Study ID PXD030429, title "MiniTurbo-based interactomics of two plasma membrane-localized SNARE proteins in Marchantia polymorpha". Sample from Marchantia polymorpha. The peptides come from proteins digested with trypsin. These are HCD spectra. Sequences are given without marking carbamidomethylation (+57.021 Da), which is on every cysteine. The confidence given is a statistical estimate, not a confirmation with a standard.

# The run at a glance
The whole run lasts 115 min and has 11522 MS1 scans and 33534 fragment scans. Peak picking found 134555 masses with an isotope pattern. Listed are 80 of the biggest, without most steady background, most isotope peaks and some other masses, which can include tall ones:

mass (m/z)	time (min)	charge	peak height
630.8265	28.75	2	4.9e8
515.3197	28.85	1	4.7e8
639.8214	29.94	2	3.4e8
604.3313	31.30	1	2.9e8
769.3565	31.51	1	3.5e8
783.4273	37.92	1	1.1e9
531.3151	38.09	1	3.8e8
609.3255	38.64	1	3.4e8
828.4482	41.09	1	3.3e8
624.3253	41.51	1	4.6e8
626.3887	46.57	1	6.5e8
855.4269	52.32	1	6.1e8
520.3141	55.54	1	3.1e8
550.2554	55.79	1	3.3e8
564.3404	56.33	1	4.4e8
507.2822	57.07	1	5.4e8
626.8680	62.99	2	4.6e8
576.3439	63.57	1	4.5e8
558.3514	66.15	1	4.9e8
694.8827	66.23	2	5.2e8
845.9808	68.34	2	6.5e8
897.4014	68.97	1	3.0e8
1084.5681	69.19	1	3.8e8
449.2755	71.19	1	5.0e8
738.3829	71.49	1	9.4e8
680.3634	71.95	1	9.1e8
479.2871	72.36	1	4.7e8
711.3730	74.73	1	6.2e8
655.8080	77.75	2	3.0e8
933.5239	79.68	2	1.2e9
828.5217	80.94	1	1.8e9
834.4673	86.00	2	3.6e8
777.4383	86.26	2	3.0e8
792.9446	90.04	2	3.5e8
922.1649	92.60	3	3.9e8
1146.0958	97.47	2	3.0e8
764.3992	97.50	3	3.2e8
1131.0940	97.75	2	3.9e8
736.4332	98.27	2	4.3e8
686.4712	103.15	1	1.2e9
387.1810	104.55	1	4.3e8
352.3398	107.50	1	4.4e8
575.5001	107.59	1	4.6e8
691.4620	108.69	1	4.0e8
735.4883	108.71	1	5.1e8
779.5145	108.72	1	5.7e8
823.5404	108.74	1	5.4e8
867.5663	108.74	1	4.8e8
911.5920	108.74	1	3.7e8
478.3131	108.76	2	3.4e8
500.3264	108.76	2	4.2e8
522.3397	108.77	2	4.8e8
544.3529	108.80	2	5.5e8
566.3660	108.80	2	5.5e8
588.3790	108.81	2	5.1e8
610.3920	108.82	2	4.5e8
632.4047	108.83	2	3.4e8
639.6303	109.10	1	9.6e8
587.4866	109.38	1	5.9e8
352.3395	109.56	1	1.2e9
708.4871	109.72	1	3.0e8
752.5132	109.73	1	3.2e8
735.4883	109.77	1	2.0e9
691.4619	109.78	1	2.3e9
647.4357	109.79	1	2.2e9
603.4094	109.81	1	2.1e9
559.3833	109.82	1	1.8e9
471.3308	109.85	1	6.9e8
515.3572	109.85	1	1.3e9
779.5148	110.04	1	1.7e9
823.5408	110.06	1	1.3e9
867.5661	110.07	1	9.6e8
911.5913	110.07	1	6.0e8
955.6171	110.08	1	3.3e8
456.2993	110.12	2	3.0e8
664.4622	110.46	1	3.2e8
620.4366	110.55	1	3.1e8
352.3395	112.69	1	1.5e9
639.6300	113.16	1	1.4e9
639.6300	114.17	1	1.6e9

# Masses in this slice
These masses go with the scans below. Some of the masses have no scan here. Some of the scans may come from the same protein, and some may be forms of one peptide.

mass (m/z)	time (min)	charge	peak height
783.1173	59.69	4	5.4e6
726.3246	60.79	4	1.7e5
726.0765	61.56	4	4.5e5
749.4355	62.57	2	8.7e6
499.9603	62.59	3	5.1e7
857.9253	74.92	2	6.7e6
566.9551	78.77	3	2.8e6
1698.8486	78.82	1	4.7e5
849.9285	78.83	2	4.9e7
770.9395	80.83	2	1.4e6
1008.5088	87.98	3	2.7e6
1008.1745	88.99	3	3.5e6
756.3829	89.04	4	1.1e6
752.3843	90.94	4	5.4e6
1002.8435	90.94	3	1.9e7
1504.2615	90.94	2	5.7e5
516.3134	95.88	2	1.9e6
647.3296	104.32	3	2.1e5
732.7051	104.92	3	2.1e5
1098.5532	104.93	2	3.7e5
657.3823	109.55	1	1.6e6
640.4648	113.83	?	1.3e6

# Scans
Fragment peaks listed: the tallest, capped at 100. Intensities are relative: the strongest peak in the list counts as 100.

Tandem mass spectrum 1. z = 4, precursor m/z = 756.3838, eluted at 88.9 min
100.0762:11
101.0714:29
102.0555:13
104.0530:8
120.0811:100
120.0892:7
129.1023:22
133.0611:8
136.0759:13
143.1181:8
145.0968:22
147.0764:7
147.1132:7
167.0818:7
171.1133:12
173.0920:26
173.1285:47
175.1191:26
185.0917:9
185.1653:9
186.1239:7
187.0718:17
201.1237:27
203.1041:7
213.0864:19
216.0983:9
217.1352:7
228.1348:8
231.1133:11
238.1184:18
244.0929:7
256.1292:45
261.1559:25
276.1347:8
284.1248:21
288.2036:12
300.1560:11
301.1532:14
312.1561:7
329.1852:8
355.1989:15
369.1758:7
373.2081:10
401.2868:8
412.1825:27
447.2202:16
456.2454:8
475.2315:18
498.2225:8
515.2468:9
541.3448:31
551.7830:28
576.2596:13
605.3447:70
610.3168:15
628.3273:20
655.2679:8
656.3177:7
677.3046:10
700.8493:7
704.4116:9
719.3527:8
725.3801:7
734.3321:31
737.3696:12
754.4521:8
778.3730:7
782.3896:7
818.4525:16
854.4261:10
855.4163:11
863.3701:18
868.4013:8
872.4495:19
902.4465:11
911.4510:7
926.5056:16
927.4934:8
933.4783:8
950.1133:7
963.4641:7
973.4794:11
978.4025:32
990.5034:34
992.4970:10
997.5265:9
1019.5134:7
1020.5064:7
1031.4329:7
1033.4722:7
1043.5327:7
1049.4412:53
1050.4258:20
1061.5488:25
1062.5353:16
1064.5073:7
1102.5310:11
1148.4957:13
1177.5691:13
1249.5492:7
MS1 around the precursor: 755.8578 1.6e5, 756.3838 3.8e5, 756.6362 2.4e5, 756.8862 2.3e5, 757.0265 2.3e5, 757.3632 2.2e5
Fragment ions: [(175.1191, "y1 +R"), (288.2036, "y2 +L"), (401.2868, "y3 +L"), (605.3447, "y5 +GM[Oxidation]"), (704.4116, "y6 +V"), (818.4525, "y7 +N"), (933.4783, "y8 +D"), (990.5034, "y9 +G"), (1061.5488, "y10 +A"), (173.0920, "b2 +AT"), (373.2081, "b4 +TV"), (1102.5310, "b21^2"), (541.3448, "y5-CH4SO"), (754.4521, "y7-CH4SO"), (926.5056, "y9-CH4SO"), (973.4794, "y9-NH3"), (1043.5327, "y10-H2O"), (256.1292, "b3-H2O"), (355.1989, "b4-H2O"), (456.2454, "b5-H2O"), (145.0968, "a2"), (244.0929, "int(AGD)"), (284.1248, "int(PDA)"), (300.1560, "int(GLE)"), (412.1825, "int(PDAQ)"), (101.0714, "Imm-Q"), (102.0555, "Imm-E"), (104.0530, "Imm-M"), (120.0811, "Imm-F")]
Sequence: ATTVTGLEMFQKELPDAQAGDNVGM[Oxidation]LLR as its M+1 isotope
Assignment confidence: 90%

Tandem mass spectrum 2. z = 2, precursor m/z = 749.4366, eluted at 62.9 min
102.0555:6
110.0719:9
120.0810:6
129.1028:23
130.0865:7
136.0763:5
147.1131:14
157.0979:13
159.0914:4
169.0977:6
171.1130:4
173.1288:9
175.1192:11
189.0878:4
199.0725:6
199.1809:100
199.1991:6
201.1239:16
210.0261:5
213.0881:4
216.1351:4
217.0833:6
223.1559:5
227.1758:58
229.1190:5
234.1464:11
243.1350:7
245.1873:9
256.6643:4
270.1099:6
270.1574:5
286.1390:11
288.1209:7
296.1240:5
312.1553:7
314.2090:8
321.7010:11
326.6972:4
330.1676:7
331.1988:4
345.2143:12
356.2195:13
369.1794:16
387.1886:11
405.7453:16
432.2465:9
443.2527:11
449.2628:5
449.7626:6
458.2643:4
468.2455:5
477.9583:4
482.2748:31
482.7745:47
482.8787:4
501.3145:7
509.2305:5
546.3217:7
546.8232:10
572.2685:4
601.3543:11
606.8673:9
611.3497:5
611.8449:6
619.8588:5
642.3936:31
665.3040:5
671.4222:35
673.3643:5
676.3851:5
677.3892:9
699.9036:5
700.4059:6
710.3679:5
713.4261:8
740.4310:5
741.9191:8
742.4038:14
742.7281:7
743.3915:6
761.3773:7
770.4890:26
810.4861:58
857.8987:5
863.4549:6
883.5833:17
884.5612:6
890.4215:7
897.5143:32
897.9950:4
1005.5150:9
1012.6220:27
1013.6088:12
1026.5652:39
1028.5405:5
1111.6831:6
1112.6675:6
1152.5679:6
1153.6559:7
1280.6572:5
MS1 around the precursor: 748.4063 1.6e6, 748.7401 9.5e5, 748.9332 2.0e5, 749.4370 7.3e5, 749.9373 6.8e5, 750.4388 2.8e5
Fragment ions: [(147.1131, "y1 +K"), (345.2143, "y3 +PT"), (501.3145, "y4 +R"), (671.4222, "y6 +GL"), (770.4890, "y7 +V"), (883.5833, "y8 +L"), (1012.6220, "y9 +E"), (1111.6831, "y10 +V"), (606.8673, "y11^2 +T"), (699.9036, "y13^2 +GE"), (157.0979, "b2 +VG"), (286.1390, "b3 +E"), (387.1886, "b4 +T"), (1153.6559, "b11"), (676.3851, "b13^2 +PT"), (130.0865, "y1-NH3"), (369.1794, "b4-H2O"), (468.2455, "b5-H2O"), (710.3679, "b7-H2O"), (129.1028, "a2"), (740.4310, "precursor-H2O^2"), (270.1099, "int(GET-H2O)"), (288.1209, "int(GET)"), (312.1553, "int(ETV-H2O)"), (330.1676, "int(ETV)"), (443.2527, "int(TVEL)"), (102.0555, "Imm-E"), (700.4059, "y13^2 isotope")]
Sequence: VGETVELVGLRPTK
Assignment confidence: 99%

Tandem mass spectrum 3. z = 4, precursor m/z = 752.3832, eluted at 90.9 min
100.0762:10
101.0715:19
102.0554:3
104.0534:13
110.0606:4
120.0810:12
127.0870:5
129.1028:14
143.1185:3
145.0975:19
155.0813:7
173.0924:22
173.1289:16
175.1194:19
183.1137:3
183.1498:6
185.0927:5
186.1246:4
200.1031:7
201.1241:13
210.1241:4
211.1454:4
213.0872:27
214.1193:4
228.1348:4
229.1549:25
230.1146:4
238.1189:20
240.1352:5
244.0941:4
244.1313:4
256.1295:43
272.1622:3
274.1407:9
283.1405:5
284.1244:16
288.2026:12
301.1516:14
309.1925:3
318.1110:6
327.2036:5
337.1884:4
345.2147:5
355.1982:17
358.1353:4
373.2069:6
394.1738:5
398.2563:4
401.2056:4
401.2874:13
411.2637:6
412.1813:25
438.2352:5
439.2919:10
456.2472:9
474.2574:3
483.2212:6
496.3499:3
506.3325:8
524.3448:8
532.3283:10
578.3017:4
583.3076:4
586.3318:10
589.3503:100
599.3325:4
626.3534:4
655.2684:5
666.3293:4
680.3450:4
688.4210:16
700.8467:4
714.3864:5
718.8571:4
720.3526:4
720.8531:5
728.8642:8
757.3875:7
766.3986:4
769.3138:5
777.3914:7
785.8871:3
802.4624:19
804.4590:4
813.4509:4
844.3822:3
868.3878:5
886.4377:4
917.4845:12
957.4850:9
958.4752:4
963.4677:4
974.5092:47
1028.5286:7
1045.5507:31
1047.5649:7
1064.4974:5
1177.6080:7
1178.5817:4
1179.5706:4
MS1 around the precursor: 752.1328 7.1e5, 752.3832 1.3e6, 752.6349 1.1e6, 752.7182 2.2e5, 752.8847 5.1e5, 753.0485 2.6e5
Fragment ions: [(175.1194, "y1 +R"), (288.2026, "y2 +L"), (401.2874, "y3 +L"), (532.3283, "y4 +M"), (589.3503, "y5 +G"), (688.4210, "y6 +V"), (802.4624, "y7 +N"), (917.4845, "y8 +D"), (974.5092, "y9 +G"), (1045.5507, "y10 +A"), (680.3450, "y13^2 +DAQ"), (728.8642, "y14^2 +P"), (173.0924, "b2 +AT"), (274.1407, "b3 +T"), (373.2069, "b4 +V"), (474.2574, "b5 +T"), (1179.5706, "b11"), (718.8571, "b13^2 +KE"), (957.4850, "y9-NH3"), (1028.5286, "y10-NH3"), (578.3017, "y11-H2O^2"), (720.3526, "y14-NH3^2"), (155.0813, "b2-H2O"), (256.1295, "b3-H2O"), (355.1982, "b4-H2O"), (456.2472, "b5-H2O"), (626.3534, "b7-H2O"), (886.4377, "b9-H2O"), (766.3986, "b14-H2O^2"), (145.0975, "a2"), (345.2147, "a4"), (173.1289, "int(TV-CO)"), (183.1137, "int(TV-H2O)"), (183.1498, "int(LP-CO)"), (185.0927, "int(PD-CO)"), (186.1246, "int(NV-CO)"), (200.1031, "int(AQ)"), (201.1241, "int(TV)"), (211.1454, "int(LP)"), (213.0872, "int(PD)"), (214.1193, "int(NV)"), (244.0941, "int(AGD)"), (272.1622, "int(TGL)"), (284.1244, "int(PDA)"), (358.1353, "int(AGDN)"), (401.2056, "int(TGLE)"), (412.1813, "int(PDAQ)"), (483.2212, "int(PDAQA)"), (101.0715, "Imm-Q"), (102.0554, "Imm-E"), (104.0534, "Imm-M"), (120.0810, "Imm-F"), (720.8531, "y14-NH3^2 isotope")]
Sequence: ATTVTGLEMFQKELPDAQAGDNVGMLLR as its M+1 isotope
Assignment confidence: 99%

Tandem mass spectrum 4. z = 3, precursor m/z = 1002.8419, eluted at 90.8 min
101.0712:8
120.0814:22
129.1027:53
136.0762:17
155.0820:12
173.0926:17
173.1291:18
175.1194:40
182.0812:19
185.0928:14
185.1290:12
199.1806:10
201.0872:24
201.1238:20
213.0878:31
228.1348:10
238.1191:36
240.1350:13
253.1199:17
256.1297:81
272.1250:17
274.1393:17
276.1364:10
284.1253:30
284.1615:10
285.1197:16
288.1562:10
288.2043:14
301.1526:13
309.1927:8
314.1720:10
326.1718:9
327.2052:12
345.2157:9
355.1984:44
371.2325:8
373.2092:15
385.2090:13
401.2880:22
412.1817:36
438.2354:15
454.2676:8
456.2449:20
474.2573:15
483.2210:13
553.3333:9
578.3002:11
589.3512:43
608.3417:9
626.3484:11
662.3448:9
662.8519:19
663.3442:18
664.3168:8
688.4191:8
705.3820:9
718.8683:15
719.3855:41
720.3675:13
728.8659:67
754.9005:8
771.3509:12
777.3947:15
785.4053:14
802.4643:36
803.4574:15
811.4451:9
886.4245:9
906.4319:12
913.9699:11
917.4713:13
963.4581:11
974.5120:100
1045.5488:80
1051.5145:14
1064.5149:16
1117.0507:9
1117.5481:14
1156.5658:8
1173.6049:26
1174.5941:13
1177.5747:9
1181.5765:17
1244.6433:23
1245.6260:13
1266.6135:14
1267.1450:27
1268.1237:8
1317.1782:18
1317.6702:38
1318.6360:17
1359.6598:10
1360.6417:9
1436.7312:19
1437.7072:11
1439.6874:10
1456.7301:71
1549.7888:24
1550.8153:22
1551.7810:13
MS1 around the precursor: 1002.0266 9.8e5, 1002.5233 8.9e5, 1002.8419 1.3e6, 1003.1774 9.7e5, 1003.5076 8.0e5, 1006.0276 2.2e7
Fragment ions: [(175.1194, "y1 +R"), (288.2043, "y2 +L"), (401.2880, "y3 +L"), (589.3512, "y5 +GM"), (688.4191, "y6 +V"), (802.4643, "y7 +N"), (974.5120, "y9 +GD"), (1045.5488, "y10 +A"), (1173.6049, "y11 +Q"), (1244.6433, "y12 +A"), (1359.6598, "y13 +D"), (1456.7301, "y14 +P"), (728.8659, "y14^2"), (785.4053, "y15^2 +L"), (913.9699, "y17^2 +KE"), (1117.0507, "y20^2 +MFQ"), (1181.5765, "y21^2 +E"), (1317.1782, "y24^2 +TGL"), (173.0926, "b2 +AT"), (274.1393, "b3 +T"), (373.2092, "b4 +V"), (474.2573, "b5 +T"), (1051.5145, "b10"), (1436.7312, "b13 +QKE"), (718.8683, "b13^2"), (1549.7888, "b14 +L"), (1156.5658, "y11-NH3"), (578.3002, "y11-H2O^2"), (1439.6874, "y14-NH3"), (1551.7810, "y15-H2O"), (155.0820, "b2-H2O"), (256.1297, "b3-H2O"), (355.1984, "b4-H2O"), (456.2449, "b5-H2O"), (626.3484, "b7-H2O"), (886.4245, "b9-H2O"), (345.2157, "a4"), (173.1291, "int(TV-CO)"), (185.0928, "int(PD-CO)"), (201.1238, "int(TV)"), (213.0878, "int(PD)"), (276.1364, "int(FQ)"), (284.1253, "int(PDA)"), (326.1718, "int(LPD)"), (371.2325, "int(KEL)"), (412.1817, "int(PDAQ)"), (483.2210, "int(PDAQA)"), (101.0712, "Imm-Q"), (120.0814, "Imm-F"), (1117.5481, "y20^2 isotope"), (1317.6702, "y24^2 isotope")]
Sequence: ATTVTGLEMFQKELPDAQAGDNVGMLLR as its M+1 isotope
Assignment confidence: 99%

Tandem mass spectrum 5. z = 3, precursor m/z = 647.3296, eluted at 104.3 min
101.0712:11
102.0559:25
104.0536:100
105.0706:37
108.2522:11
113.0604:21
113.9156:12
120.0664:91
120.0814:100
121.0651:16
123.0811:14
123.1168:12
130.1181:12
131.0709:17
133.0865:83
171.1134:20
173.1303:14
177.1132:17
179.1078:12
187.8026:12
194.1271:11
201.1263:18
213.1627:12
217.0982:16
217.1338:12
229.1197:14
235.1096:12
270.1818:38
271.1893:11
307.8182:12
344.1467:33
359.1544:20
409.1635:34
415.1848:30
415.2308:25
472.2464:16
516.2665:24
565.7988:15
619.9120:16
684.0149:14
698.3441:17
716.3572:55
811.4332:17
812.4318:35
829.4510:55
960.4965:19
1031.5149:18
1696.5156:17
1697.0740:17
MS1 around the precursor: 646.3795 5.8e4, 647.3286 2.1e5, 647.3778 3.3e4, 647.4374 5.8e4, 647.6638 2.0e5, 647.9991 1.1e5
Fragment ions: [(120.0664, "y1 +T"), (359.1544, "b3 +QTE"), (472.2464, "b4 +L"), (716.3572, "b6 +PF"), (829.4510, "b7 +L"), (960.4965, "b8 +M"), (1031.5149, "b9 +A"), (102.0559, "y1-H2O"), (698.3441, "b6-H2O"), (811.4332, "b7-H2O"), (812.4318, "b7-NH3"), (101.0712, "a1"), (171.1134, "int(AV)"), (173.1303, "int(SI-CO)"), (201.1263, "int(SI)"), (217.0982, "int(FS-H2O)"), (229.1197, "int(VE)"), (235.1096, "int(FS)"), (344.1467, "int(VED)"), (415.1848, "int(AVED)"), (104.0536, "Imm-M"), (120.0814, "Imm-F")]
Sequence: QTELPFLMAVEDVFSIT
Assignment confidence: 90%

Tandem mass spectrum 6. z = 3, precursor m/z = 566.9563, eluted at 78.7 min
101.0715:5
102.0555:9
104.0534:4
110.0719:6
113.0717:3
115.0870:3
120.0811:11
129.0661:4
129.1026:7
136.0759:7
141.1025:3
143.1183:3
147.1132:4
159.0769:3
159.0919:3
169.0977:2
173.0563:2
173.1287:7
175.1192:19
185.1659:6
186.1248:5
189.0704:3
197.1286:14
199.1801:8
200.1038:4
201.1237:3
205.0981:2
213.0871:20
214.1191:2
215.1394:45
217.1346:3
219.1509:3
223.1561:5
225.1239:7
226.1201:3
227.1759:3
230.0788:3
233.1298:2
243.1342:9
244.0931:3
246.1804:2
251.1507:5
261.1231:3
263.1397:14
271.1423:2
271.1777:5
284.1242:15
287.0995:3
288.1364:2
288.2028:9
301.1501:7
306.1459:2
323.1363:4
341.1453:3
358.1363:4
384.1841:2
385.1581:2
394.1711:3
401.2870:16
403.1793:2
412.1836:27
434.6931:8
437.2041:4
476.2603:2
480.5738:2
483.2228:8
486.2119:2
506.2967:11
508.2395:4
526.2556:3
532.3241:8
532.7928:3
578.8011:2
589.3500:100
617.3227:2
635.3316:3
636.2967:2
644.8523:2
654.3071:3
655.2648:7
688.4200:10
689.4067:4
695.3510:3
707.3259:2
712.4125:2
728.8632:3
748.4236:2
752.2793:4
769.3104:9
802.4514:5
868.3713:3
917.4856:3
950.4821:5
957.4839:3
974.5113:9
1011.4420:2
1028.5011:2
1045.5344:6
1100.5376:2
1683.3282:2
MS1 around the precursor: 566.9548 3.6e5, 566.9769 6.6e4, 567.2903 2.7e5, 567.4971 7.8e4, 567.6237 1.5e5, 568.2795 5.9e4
Fragment ions: [(175.1192, "y1 +R"), (288.2028, "y2 +L"), (401.2870, "y3 +L"), (532.3241, "y4 +M"), (589.3500, "y5 +G"), (688.4200, "y6 +V"), (802.4514, "y7 +N"), (917.4856, "y8 +D"), (974.5113, "y9 +G"), (1045.5344, "y10 +A"), (728.8632, "y14^2"), (243.1342, "b2 +EL"), (526.2556, "b5 +PDA"), (654.3071, "b6 +Q"), (1011.4420, "b10"), (271.1777, "y2-NH3"), (957.4839, "y9-NH3"), (1028.5011, "y10-NH3"), (578.8011, "y11-NH3^2"), (225.1239, "b2-H2O"), (437.2041, "b4-H2O"), (508.2395, "b5-H2O"), (636.2967, "b6-H2O"), (707.3259, "b7-H2O"), (102.0555, "a1"), (215.1394, "a2"), (129.0661, "int(AG)"), (173.0563, "int(GD)"), (186.1248, "int(NV-CO)"), (189.0704, "int(GM)"), (199.1801, "int(LL-CO)"), (200.1038, "int(AQ)"), (213.0871, "int(PD)"), (214.1191, "int(NV)"), (227.1759, "int(LL)"), (230.0788, "int(DN)"), (244.0931, "int(AGD)"), (271.1423, "int(AQA)"), (284.1242, "int(PDA)"), (287.0995, "int(GDN)"), (288.1364, "int(VGM)"), (358.1363, "int(AGDN)"), (412.1836, "int(PDAQ)"), (483.2228, "int(PDAQA)"), (101.0715, "Imm-Q"), (104.0534, "Imm-M")]
Sequence: ELPDAQAGDNVGMLLR
Assignment confidence: 99%

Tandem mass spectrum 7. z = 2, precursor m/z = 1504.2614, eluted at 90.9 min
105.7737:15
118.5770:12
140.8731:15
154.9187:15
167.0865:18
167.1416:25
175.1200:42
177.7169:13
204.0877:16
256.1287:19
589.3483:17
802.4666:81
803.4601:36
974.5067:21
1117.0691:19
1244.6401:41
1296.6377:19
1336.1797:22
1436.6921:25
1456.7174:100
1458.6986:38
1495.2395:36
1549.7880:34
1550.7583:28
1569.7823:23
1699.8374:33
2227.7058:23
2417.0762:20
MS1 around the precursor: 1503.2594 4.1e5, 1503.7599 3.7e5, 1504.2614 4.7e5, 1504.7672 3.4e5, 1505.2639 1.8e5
Fragment ions: [(175.1200, "y1 +R"), (589.3483, "y5"), (802.4666, "y7 +NV"), (974.5067, "y9 +GD"), (1244.6401, "y12 +AQA"), (1456.7174, "y14 +PD"), (1569.7823, "y15 +L"), (1117.0691, "y20^2"), (1436.6921, "b13"), (1549.7880, "b14 +L"), (256.1287, "b3-H2O")]
Sequence: ATTVTGLEMFQKELPDAQAGDNVGMLLR as its M+2 isotope
Assignment confidence: 90%

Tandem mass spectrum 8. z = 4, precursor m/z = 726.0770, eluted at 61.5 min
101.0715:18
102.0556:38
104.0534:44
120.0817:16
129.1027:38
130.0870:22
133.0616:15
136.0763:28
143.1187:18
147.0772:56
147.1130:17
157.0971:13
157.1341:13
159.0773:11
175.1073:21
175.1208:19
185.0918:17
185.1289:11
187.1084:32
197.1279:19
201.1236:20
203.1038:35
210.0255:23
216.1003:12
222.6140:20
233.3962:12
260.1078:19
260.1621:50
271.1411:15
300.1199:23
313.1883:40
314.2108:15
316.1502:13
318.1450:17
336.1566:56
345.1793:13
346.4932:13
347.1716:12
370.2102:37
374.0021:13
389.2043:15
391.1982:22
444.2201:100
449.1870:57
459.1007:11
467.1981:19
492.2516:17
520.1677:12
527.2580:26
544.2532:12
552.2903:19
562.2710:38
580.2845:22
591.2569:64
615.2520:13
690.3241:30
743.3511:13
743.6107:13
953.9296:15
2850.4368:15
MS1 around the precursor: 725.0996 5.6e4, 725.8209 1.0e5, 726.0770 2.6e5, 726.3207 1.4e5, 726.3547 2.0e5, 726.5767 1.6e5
Fragment ions: [(175.1208, "y1 +R"), (347.1716, "y3 +GD"), (444.2201, "y4 +P"), (222.6140, "y4^2"), (591.2569, "y5 +M[Oxidation]"), (690.3241, "y6 +V"), (203.1038, "b2 +TT"), (527.2580, "y5-CH4SO"), (185.0918, "b2-H2O"), (300.1199, "b3-H2O"), (743.3511, "b8-H2O"), (175.1073, "a2"), (316.1502, "int(TDV)"), (345.1793, "int(TDK)"), (102.0556, "Imm-E"), (104.0534, "Imm-M")]
Sequence: TTDVTGSVESVETDKGEETNMVM[Oxidation]PGDR as its M+1 isotope
Assignment confidence: 60%

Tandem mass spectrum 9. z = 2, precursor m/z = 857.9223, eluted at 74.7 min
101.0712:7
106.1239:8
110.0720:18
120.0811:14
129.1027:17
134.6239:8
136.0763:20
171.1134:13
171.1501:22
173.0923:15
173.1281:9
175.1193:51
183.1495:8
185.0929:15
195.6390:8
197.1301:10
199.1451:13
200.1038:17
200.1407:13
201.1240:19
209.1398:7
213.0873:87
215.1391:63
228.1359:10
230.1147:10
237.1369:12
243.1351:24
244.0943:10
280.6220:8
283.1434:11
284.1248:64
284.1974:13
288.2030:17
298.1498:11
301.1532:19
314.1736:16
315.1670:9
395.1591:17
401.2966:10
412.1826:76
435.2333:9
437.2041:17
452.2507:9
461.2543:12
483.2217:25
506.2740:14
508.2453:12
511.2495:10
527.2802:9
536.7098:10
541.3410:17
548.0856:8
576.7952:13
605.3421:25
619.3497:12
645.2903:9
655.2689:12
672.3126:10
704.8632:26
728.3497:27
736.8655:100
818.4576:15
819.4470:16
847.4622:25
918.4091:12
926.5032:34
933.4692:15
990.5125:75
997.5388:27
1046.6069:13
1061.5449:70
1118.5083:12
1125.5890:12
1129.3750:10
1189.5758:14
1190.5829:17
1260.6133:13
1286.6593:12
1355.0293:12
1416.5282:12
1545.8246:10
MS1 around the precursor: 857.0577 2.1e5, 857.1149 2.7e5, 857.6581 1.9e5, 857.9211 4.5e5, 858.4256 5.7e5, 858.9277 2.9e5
Against scan 6, this peptide measures about 15.98 Da heavier. Shared peaks include scan 6's b2, y1 and y2. Shifted by that mass, divided by the ion's charge: scan 6's y5 to 605.3421, y8 to 933.4692, y9 to 990.5125, y14^2 to 736.8655.
Fragment ions: [(175.1193, "y1 +R"), (288.2030, "y2 +L"), (605.3421, "y5 +GM[Oxidation]L"), (818.4576, "y7 +NV"), (933.4692, "y8 +D"), (990.5125, "y9 +G"), (1061.5449, "y10 +A"), (736.8655, "y14^2"), (243.1351, "b2 +EL"), (926.5032, "y9-CH4SO"), (997.5388, "y10-CH4SO"), (704.8632, "y14-CH4SO^2"), (728.3497, "y14-NH3^2"), (437.2041, "b4-H2O"), (508.2453, "b5-H2O"), (215.1391, "a2"), (244.0943, "int(AGD)"), (284.1248, "int(PDA)"), (412.1826, "int(PDAQ)"), (483.2217, "int(PDAQA)"), (101.0712, "Imm-Q")]
Sequence: ELPDAQAGDNVGM[Oxidation]LLR
Assignment confidence: 99%

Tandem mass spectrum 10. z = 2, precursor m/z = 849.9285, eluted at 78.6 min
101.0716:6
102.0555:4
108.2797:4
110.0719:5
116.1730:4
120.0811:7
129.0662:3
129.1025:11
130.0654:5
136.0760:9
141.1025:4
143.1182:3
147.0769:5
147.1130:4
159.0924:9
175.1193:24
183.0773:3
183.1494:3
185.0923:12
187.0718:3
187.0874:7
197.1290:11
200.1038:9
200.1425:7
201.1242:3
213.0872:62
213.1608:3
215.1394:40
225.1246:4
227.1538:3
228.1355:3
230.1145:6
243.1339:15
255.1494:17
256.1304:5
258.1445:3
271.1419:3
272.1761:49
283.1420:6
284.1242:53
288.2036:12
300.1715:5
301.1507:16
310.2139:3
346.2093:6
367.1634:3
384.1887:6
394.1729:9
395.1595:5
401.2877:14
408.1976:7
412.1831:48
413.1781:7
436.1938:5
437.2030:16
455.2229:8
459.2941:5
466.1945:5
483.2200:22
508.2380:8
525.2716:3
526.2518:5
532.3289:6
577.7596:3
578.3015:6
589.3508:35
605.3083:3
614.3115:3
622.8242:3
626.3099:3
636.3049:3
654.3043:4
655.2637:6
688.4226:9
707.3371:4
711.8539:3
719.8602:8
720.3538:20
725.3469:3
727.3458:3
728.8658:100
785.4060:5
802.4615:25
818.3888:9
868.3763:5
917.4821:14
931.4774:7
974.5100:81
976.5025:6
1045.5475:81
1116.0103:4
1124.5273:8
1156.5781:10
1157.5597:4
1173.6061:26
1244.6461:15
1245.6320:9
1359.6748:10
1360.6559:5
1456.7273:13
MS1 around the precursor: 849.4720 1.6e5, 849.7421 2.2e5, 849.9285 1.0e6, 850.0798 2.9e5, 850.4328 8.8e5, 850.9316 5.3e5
The same neutral mass as scan 6, in a different charge state and at about the same time. Recurring here: that scan's y4, y5, y6, y7, y8, y9, y10 and y14^2.
Fragment ions: [(175.1193, "y1 +R"), (288.2036, "y2 +L"), (401.2877, "y3 +L"), (532.3289, "y4 +M"), (589.3508, "y5 +G"), (688.4226, "y6 +V"), (802.4615, "y7 +N"), (917.4821, "y8 +D"), (974.5100, "y9 +G"), (1045.5475, "y10 +A"), (1173.6061, "y11 +Q"), (1244.6461, "y12 +A"), (622.8242, "y12^2"), (1359.6748, "y13 +D"), (1456.7273, "y14 +P"), (728.8658, "y14^2"), (785.4060, "y15^2 +L"), (243.1339, "b2 +EL"), (526.2518, "b5 +PDA"), (654.3043, "b6 +Q"), (725.3469, "b7 +A"), (1156.5781, "y11-NH3"), (578.3015, "y11-H2O^2"), (614.3115, "y12-NH3^2"), (719.8602, "y14-H2O^2"), (720.3538, "y14-NH3^2"), (225.1246, "b2-H2O"), (437.2030, "b4-H2O"), (508.2380, "b5-H2O"), (636.3049, "b6-H2O"), (707.3371, "b7-H2O"), (102.0555, "a1"), (215.1394, "a2"), (129.0662, "int(AG)"), (185.0923, "int(PD-CO)"), (187.0718, "int(DA)"), (200.1038, "int(AQ)"), (213.0872, "int(PD)"), (271.1419, "int(AQA)"), (284.1242, "int(PDA)"), (412.1831, "int(PDAQ)"), (483.2200, "int(PDAQA)"), (101.0716, "Imm-Q")]
Sequence: ELPDAQAGDNVGMLLR
Assignment confidence: 99%

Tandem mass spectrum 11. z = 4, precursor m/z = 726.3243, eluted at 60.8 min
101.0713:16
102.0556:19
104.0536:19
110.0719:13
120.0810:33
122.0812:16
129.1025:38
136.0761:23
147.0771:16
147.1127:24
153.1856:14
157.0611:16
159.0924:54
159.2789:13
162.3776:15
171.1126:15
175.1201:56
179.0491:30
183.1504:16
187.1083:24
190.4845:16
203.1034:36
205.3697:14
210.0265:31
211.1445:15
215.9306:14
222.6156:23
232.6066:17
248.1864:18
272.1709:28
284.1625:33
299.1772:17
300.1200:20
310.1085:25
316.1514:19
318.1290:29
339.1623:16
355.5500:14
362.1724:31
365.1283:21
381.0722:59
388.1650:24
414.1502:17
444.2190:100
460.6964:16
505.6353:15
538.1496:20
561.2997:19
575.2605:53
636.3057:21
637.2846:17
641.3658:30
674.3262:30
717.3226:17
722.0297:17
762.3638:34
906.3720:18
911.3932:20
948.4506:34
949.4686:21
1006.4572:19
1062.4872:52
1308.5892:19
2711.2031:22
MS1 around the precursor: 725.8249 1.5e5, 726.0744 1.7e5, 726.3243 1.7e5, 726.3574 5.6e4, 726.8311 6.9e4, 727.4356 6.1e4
Fragment ions: [(175.1201, "y1 +R"), (444.2190, "y4 +PGD"), (222.6156, "y4^2"), (674.3262, "y6 +VM"), (203.1034, "b2 +TT"), (318.1290, "b3 +D"), (575.2605, "b6 +VTG"), (300.1200, "b3-H2O"), (316.1514, "int(TDV)"), (102.0556, "Imm-E"), (104.0536, "Imm-M")]
Sequence: TTDVTGSVESVETDKGEETNM[Oxidation]VMPGDR as its M+2 isotope
Assignment confidence: 40%
Other contenders: TTDVTGSVESVETDKGEETN[Deamidated]M[Oxidation]VMPGDR as its M+1 isotope (confidence 20%)
The extra dalton could be deamidation or an isotope peak.

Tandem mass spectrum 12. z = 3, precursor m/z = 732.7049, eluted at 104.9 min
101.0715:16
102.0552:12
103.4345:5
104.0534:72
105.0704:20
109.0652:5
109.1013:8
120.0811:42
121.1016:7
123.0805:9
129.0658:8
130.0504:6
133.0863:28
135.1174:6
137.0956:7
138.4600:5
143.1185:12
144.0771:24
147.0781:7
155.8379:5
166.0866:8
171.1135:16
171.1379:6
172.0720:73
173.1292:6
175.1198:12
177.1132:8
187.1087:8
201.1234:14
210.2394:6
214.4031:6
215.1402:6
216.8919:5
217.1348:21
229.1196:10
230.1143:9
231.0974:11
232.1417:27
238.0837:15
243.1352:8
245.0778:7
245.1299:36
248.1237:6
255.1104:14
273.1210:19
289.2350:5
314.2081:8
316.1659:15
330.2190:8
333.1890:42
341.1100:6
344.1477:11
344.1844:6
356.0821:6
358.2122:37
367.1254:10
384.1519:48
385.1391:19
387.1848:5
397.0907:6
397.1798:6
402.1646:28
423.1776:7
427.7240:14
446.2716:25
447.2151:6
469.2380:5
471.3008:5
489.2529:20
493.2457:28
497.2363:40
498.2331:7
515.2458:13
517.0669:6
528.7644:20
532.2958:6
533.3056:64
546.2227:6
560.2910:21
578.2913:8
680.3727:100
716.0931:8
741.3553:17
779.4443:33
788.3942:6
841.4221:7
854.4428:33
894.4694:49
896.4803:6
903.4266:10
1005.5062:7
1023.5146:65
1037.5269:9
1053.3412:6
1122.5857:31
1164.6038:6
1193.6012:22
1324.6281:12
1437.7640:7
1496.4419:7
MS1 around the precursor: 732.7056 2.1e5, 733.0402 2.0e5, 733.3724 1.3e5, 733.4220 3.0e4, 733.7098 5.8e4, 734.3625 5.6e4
Fragment ions: [(175.1198, "y1 +R"), (232.1417, "y2 +G"), (333.1890, "y3 +T"), (446.2716, "y4 +I"), (533.3056, "y5 +S"), (680.3727, "y6 +F"), (779.4443, "y7 +V"), (894.4694, "y8 +D"), (1023.5146, "y9 +E"), (1122.5857, "y10 +V"), (1193.6012, "y11 +A"), (1437.7640, "y13 +LM"), (841.4221, "y15^2 +PF"), (172.0720, "b1 +[Carbamyl]-Q"), (273.1210, "b2 +T"), (402.1646, "b3 +E"), (515.2458, "b4 +L"), (316.1659, "y3-NH3"), (1005.5062, "y9-H2O"), (255.1104, "b2-H2O"), (384.1519, "b3-H2O"), (385.1391, "b3-NH3"), (497.2363, "b4-H2O"), (741.3553, "b6-H2O"), (854.4428, "b7-H2O"), (144.0771, "a1"), (143.1185, "int(AV-CO)"), (171.1135, "int(AV)"), (173.1292, "int(SI-CO)"), (201.1234, "int(SI)"), (215.1402, "int(IT)"), (217.1348, "int(PF-CO)"), (229.1196, "int(VE)"), (231.0974, "int(TE)"), (243.1352, "int(EL)"), (245.0778, "int(ED)"), (245.1299, "int(PF)"), (344.1477, "int(VED)"), (344.1844, "int(TEL)"), (358.2122, "int(LPF)"), (471.3008, "int(LPFL)"), (489.2529, "int(PFLM)"), (560.2910, "int(PFLMA)"), (101.0715, "Imm-Q"), (102.0552, "Imm-E"), (104.0534, "Imm-M"), (120.0811, "Imm-F")]
Sequence: [Carbamyl]-QTELPFLMAVEDVFSITGR
Assignment confidence: 90%

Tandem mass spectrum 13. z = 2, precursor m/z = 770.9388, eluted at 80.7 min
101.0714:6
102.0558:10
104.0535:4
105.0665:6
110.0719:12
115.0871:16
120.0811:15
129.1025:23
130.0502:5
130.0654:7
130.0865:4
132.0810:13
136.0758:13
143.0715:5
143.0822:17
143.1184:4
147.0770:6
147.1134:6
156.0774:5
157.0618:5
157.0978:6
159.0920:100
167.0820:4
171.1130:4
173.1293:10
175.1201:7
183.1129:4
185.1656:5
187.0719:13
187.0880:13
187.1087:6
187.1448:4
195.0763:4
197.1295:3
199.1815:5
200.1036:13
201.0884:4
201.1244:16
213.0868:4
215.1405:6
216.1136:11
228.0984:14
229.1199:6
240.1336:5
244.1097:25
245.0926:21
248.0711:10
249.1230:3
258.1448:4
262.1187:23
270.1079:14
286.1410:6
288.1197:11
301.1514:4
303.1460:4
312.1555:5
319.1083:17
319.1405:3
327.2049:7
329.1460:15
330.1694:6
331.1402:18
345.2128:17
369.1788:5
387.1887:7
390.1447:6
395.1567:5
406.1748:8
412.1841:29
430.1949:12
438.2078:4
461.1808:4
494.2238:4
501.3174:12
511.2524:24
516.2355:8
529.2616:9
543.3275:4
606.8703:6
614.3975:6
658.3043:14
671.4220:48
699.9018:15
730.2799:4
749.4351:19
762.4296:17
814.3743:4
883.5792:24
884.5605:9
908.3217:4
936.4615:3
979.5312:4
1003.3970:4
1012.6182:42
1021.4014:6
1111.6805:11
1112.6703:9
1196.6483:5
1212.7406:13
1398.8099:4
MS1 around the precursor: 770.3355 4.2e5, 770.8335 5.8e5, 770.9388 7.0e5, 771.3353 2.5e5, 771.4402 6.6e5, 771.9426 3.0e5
Compared with scan 2, this peptide measures about 43.00 Da heavier. Shared peaks include that scan's y3, y4, y6, y8, y9, y10, y11^2 and y13^2. Shifted by that mass: scan 2's b2 to 200.1036, b3 to 329.1460, b4 to 430.1949, b11 to 1196.6483.
Fragment ions: [(147.1134, "y1 +K"), (345.2128, "y3 +PT"), (501.3174, "y4 +R"), (614.3975, "y5 +L"), (671.4220, "y6 +G"), (883.5792, "y8 +LV"), (1012.6182, "y9 +E"), (1111.6805, "y10 +V"), (1212.7406, "y11 +T"), (606.8703, "y11^2"), (1398.8099, "y13 +GE"), (699.9018, "y13^2"), (143.0822, "b1 +[Carbamyl]-V"), (200.1036, "b2 +G"), (329.1460, "b3 +E"), (430.1949, "b4 +T"), (529.2616, "b5 +V"), (658.3043, "b6 +E"), (1196.6483, "b11"), (129.1025, "y1-H2O"), (130.0865, "y1-NH3"), (327.2049, "y3-H2O"), (412.1841, "b4-H2O"), (511.2524, "b5-H2O"), (115.0871, "a1"), (301.1514, "a3"), (762.4296, "precursor-NH3^2"), (270.1079, "int(GET-H2O)"), (288.1197, "int(GET)"), (312.1555, "int(ETV-H2O)"), (330.1694, "int(ETV)"), (387.1887, "int(GETV)"), (102.0558, "Imm-E")]
Sequence: [Carbamyl]-VGETVELVGLRPTK
Assignment confidence: 90%

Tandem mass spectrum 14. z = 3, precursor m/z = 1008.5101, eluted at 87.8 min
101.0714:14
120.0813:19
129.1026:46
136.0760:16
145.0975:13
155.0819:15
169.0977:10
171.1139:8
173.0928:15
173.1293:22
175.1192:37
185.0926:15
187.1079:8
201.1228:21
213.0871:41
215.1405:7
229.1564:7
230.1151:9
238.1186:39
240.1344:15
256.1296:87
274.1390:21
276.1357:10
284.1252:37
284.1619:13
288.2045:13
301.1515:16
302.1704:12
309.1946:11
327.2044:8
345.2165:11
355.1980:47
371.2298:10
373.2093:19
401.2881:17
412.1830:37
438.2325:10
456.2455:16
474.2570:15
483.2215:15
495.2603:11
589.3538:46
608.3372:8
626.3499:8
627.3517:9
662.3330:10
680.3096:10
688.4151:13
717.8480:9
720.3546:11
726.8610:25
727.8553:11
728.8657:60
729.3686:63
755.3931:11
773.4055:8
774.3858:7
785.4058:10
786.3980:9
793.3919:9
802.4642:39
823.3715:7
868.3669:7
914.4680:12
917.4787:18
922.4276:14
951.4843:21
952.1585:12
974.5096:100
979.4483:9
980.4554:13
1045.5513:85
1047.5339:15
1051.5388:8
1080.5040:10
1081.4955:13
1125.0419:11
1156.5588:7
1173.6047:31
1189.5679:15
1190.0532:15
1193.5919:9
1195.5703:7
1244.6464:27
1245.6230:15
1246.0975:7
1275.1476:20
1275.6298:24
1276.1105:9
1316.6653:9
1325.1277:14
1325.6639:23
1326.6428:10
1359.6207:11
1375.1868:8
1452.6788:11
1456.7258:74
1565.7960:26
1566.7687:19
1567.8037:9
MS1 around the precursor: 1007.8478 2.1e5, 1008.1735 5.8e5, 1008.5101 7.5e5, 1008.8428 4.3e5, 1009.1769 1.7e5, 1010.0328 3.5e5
Fragment ions: [(175.1192, "y1 +R"), (288.2045, "y2 +L"), (401.2881, "y3 +L"), (589.3538, "y5 +GM"), (688.4151, "y6 +V"), (802.4642, "y7 +N"), (917.4787, "y8 +D"), (974.5096, "y9 +G"), (1045.5513, "y10 +A"), (1173.6047, "y11 +Q"), (1244.6464, "y12 +A"), (1456.7258, "y14 +PD"), (728.8657, "y14^2"), (785.4058, "y15^2 +L"), (1051.5388, "y19^2"), (1125.0419, "y20^2 +M[Oxidation]"), (1189.5679, "y21^2 +E"), (173.0928, "b2 +AT"), (274.1390, "b3 +T"), (373.2093, "b4 +V"), (474.2570, "b5 +T"), (773.4055, "b8 +GLE"), (1195.5703, "b11 +M[Oxidation]FQ"), (662.3330, "b12^2 +K"), (726.8610, "b13^2 +E"), (1565.7960, "b14 +L"), (720.3546, "y14-NH3^2"), (1316.6653, "y24-NH3^2"), (155.0819, "b2-H2O"), (256.1296, "b3-H2O"), (355.1980, "b4-H2O"), (456.2455, "b5-H2O"), (626.3499, "b7-H2O"), (755.3931, "b8-H2O"), (717.8480, "b13-H2O^2"), (774.3858, "b14-H2O^2"), (145.0975, "a2"), (345.2165, "a4"), (171.1139, "int(GL)"), (173.1293, "int(TV-CO)"), (185.0926, "int(PD-CO)"), (201.1228, "int(TV)"), (213.0871, "int(PD)"), (276.1357, "int(FQ)"), (284.1252, "int(PDA)"), (284.1619, "int(TTV-H2O)"), (302.1704, "int(TTV)"), (371.2298, "int(KEL)"), (412.1830, "int(PDAQ)"), (483.2215, "int(PDAQA)"), (101.0714, "Imm-Q"), (120.0813, "Imm-F"), (627.3517, "b7-H2O isotope"), (729.3686, "y14^2 isotope")]
Sequence: ATTVTGLEM[Oxidation]FQKELPDAQAGDNVGMLLR as its M+2 isotope
Assignment confidence: 99%

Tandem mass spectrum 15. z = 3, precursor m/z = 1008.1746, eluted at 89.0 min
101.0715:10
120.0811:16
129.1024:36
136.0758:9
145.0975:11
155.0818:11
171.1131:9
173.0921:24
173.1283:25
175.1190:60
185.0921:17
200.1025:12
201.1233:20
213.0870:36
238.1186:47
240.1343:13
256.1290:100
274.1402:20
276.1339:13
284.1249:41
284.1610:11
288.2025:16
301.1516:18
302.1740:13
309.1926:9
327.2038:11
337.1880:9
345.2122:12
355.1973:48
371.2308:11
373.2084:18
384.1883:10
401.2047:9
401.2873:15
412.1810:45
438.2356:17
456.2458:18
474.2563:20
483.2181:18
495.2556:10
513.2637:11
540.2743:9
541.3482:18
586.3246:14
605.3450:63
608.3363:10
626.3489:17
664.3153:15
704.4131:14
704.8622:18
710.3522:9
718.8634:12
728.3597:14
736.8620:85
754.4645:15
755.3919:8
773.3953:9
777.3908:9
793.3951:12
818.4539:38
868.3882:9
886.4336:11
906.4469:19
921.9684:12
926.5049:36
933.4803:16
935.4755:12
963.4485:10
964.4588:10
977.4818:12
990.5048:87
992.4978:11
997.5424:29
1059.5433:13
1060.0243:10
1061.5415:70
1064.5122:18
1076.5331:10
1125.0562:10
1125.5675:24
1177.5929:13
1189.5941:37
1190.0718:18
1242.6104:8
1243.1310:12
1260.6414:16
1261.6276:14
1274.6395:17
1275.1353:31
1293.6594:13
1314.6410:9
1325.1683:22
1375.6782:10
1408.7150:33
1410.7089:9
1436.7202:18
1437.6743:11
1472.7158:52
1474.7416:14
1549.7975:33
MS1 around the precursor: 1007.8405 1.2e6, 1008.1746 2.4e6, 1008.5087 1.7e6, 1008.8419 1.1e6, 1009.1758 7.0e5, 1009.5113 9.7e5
Fragment ions: [(175.1190, "y1 +R"), (288.2025, "y2 +L"), (401.2873, "y3 +L"), (605.3450, "y5 +GM[Oxidation]"), (704.4131, "y6 +V"), (818.4539, "y7 +N"), (933.4803, "y8 +D"), (990.5048, "y9 +G"), (1061.5415, "y10 +A"), (1189.5941, "y11 +Q"), (1260.6414, "y12 +A"), (1375.6782, "y13 +D"), (1472.7158, "y14 +P"), (736.8620, "y14^2"), (793.3951, "y15^2 +L"), (921.9684, "y17^2 +KE"), (1059.5433, "y19^2 +FQ"), (1125.0562, "y20^2 +M"), (1274.6395, "y23^2 +GLE"), (1325.1683, "y24^2 +T"), (173.0921, "b2 +AT"), (274.1402, "b3 +T"), (373.2084, "b4 +V"), (474.2563, "b5 +T"), (773.3953, "b8 +GLE"), (1436.7202, "b13"), (718.8634, "b13^2"), (1549.7975, "b14 +L"), (541.3482, "y5-CH4SO"), (926.5049, "y9-CH4SO"), (997.5424, "y10-CH4SO"), (1242.6104, "y12-H2O"), (704.8622, "y14-CH4SO^2"), (728.3597, "y14-NH3^2"), (977.4818, "y18-NH3^2"), (155.0818, "b2-H2O"), (256.1290, "b3-H2O"), (355.1973, "b4-H2O"), (456.2458, "b5-H2O"), (513.2637, "b6-H2O"), (626.3489, "b7-H2O"), (755.3919, "b8-H2O"), (886.4336, "b9-H2O"), (710.3522, "b13-NH3^2"), (145.0975, "a2"), (345.2122, "a4"), (1408.7150, "a13"), (171.1131, "int(GL)"), (173.1283, "int(TV-CO)"), (185.0921, "int(PD-CO)"), (200.1025, "int(AQ)"), (201.1233, "int(TV)"), (213.0870, "int(PD)"), (276.1339, "int(FQ)"), (284.1249, "int(PDA)"), (284.1610, "int(TTV-H2O)"), (302.1740, "int(TTV)"), (371.2308, "int(KEL)"), (401.2047, "int(TGLE)"), (412.1810, "int(PDAQ)"), (483.2181, "int(PDAQA)"), (101.0715, "Imm-Q"), (120.0811, "Imm-F"), (1125.5675, "y20^2 isotope"), (1275.1353, "y23^2 isotope")]
Sequence: ATTVTGLEMFQKELPDAQAGDNVGM[Oxidation]LLR as its M+1 isotope
Assignment confidence: 99%

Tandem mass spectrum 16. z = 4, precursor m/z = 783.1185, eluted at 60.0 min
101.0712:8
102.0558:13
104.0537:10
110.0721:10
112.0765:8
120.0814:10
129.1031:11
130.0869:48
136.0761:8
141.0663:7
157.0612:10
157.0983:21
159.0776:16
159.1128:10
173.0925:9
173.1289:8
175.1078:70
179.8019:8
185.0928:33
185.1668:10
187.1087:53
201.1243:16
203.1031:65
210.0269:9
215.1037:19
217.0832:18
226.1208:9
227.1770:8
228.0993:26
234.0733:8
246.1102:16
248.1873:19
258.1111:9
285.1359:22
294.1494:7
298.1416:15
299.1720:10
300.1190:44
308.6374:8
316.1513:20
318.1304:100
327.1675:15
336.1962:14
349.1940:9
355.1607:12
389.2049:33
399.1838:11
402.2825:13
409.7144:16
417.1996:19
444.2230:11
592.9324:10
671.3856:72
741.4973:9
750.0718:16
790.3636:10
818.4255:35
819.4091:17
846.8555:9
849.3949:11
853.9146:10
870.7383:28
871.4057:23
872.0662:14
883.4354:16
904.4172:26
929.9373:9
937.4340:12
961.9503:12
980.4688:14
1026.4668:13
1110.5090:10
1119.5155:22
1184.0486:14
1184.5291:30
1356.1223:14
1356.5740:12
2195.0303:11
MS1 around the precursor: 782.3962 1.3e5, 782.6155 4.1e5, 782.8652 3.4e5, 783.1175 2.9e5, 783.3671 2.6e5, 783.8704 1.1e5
Fragment ions: [(402.2825, "y3 +RVK"), (671.3856, "y6 +PGD"), (336.1962, "y6^2"), (818.4255, "y7 +M[Oxidation]"), (409.7144, "y7^2"), (853.9146, "y15^2"), (961.9503, "y17^2 +TD"), (1026.4668, "y18^2 +E"), (1119.5155, "y20^2 +SV"), (1184.0486, "y21^2 +E"), (870.7383, "y24^3 +GSV"), (1356.1223, "y25^2 +T"), (904.4172, "y25^3"), (937.4340, "y26^3 +V"), (203.1031, "b2 +TT"), (318.1304, "b3 +D"), (417.1996, "b4 +V"), (129.1031, "y1-H2O"), (130.0869, "y1-NH3"), (1110.5090, "y20-H2O^2"), (185.0928, "b2-H2O"), (300.1190, "b3-H2O"), (399.1838, "b4-H2O"), (175.1078, "a2"), (389.2049, "a4"), (141.0663, "int(TG-H2O)"), (159.0776, "int(TG)"), (159.1128, "int(SV-CO)"), (173.1289, "int(VT-CO)"), (187.1087, "int(SV)"), (201.1243, "int(VT)"), (215.1037, "int(DV)"), (217.0832, "int(TD)"), (228.0993, "int(TGS-H2O)"), (246.1102, "int(TGS)"), (298.1416, "int(TDV-H2O)"), (316.1513, "int(TDV)"), (102.0558, "Imm-E"), (104.0537, "Imm-M")]
Sequence: TTDVTGSVESVETDKGEETNMVM[Oxidation]PGDRVK as its M+2 isotope
Assignment confidence: 90%

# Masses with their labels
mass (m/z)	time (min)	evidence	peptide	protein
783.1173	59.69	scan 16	TTDVTGSVESVETDKGEETNMVM[Oxidation]PGDRVK as its M+2 isotope	Elongation factor Tu (A0A176VVX8)
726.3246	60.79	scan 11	TTDVTGSVESVETDKGEETNM[Oxidation]VMPGDR as its M+2 isotope (only a guess)	Elongation factor Tu (A0A176VVX8), if the peptide is right
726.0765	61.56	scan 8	TTDVTGSVESVETDKGEETNMVM[Oxidation]PGDR as its M+1 isotope (uncertain)	Elongation factor Tu (A0A176VVX8), if the peptide is right
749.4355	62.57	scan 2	VGETVELVGLRPTK	Elongation factor Tu (A0A176VVX8)
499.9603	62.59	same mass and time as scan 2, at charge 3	VGETVELVGLRPTK	Elongation factor Tu (A0A176VVX8)
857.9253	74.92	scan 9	ELPDAQAGDNVGM[Oxidation]LLR	Elongation factor Tu (A0A176VVX8)
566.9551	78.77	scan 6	ELPDAQAGDNVGMLLR	Elongation factor Tu (A0A176VVX8)
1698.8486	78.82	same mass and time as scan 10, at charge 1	ELPDAQAGDNVGMLLR	Elongation factor Tu (A0A176VVX8)
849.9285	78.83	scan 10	ELPDAQAGDNVGMLLR	Elongation factor Tu (A0A176VVX8)
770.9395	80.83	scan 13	[Carbamyl]-VGETVELVGLRPTK	Elongation factor Tu (A0A176VVX8)
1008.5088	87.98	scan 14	ATTVTGLEM[Oxidation]FQKELPDAQAGDNVGMLLR as its M+2 isotope	Elongation factor Tu (A0A176VVX8)
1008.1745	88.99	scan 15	ATTVTGLEMFQKELPDAQAGDNVGM[Oxidation]LLR as its M+1 isotope	Elongation factor Tu (A0A176VVX8)
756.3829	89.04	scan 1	ATTVTGLEMFQKELPDAQAGDNVGM[Oxidation]LLR as its M+1 isotope	Elongation factor Tu (A0A176VVX8)
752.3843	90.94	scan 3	ATTVTGLEMFQKELPDAQAGDNVGMLLR as its M+1 isotope	Elongation factor Tu (A0A176VVX8)
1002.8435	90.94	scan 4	ATTVTGLEMFQKELPDAQAGDNVGMLLR as its M+1 isotope	Elongation factor Tu (A0A176VVX8)
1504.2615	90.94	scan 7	ATTVTGLEMFQKELPDAQAGDNVGMLLR as its M+2 isotope	Elongation factor Tu (A0A176VVX8)
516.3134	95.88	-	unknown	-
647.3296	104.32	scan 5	QTELPFLMAVEDVFSIT	Elongation factor Tu (A0A176VVX8)
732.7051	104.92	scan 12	[Carbamyl]-QTELPFLMAVEDVFSITGR	Elongation factor Tu (A0A176VVX8)
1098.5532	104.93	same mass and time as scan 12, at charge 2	[Carbamyl]-QTELPFLMAVEDVFSITGR	Elongation factor Tu (A0A176VVX8)
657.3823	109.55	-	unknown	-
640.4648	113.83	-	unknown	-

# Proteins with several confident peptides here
- Scans 1, 2, 3, 4, 5, 6, 7, 9, 10, 12, 13, 14, 15 and 16: 6 peptides of Elongation factor Tu (AXG93_1052s1180, A0A176VVX8). These scans cover residues 328-346, 361-402 and 457-485 of its 521 residues. Scans 8 and 11 may belong here too.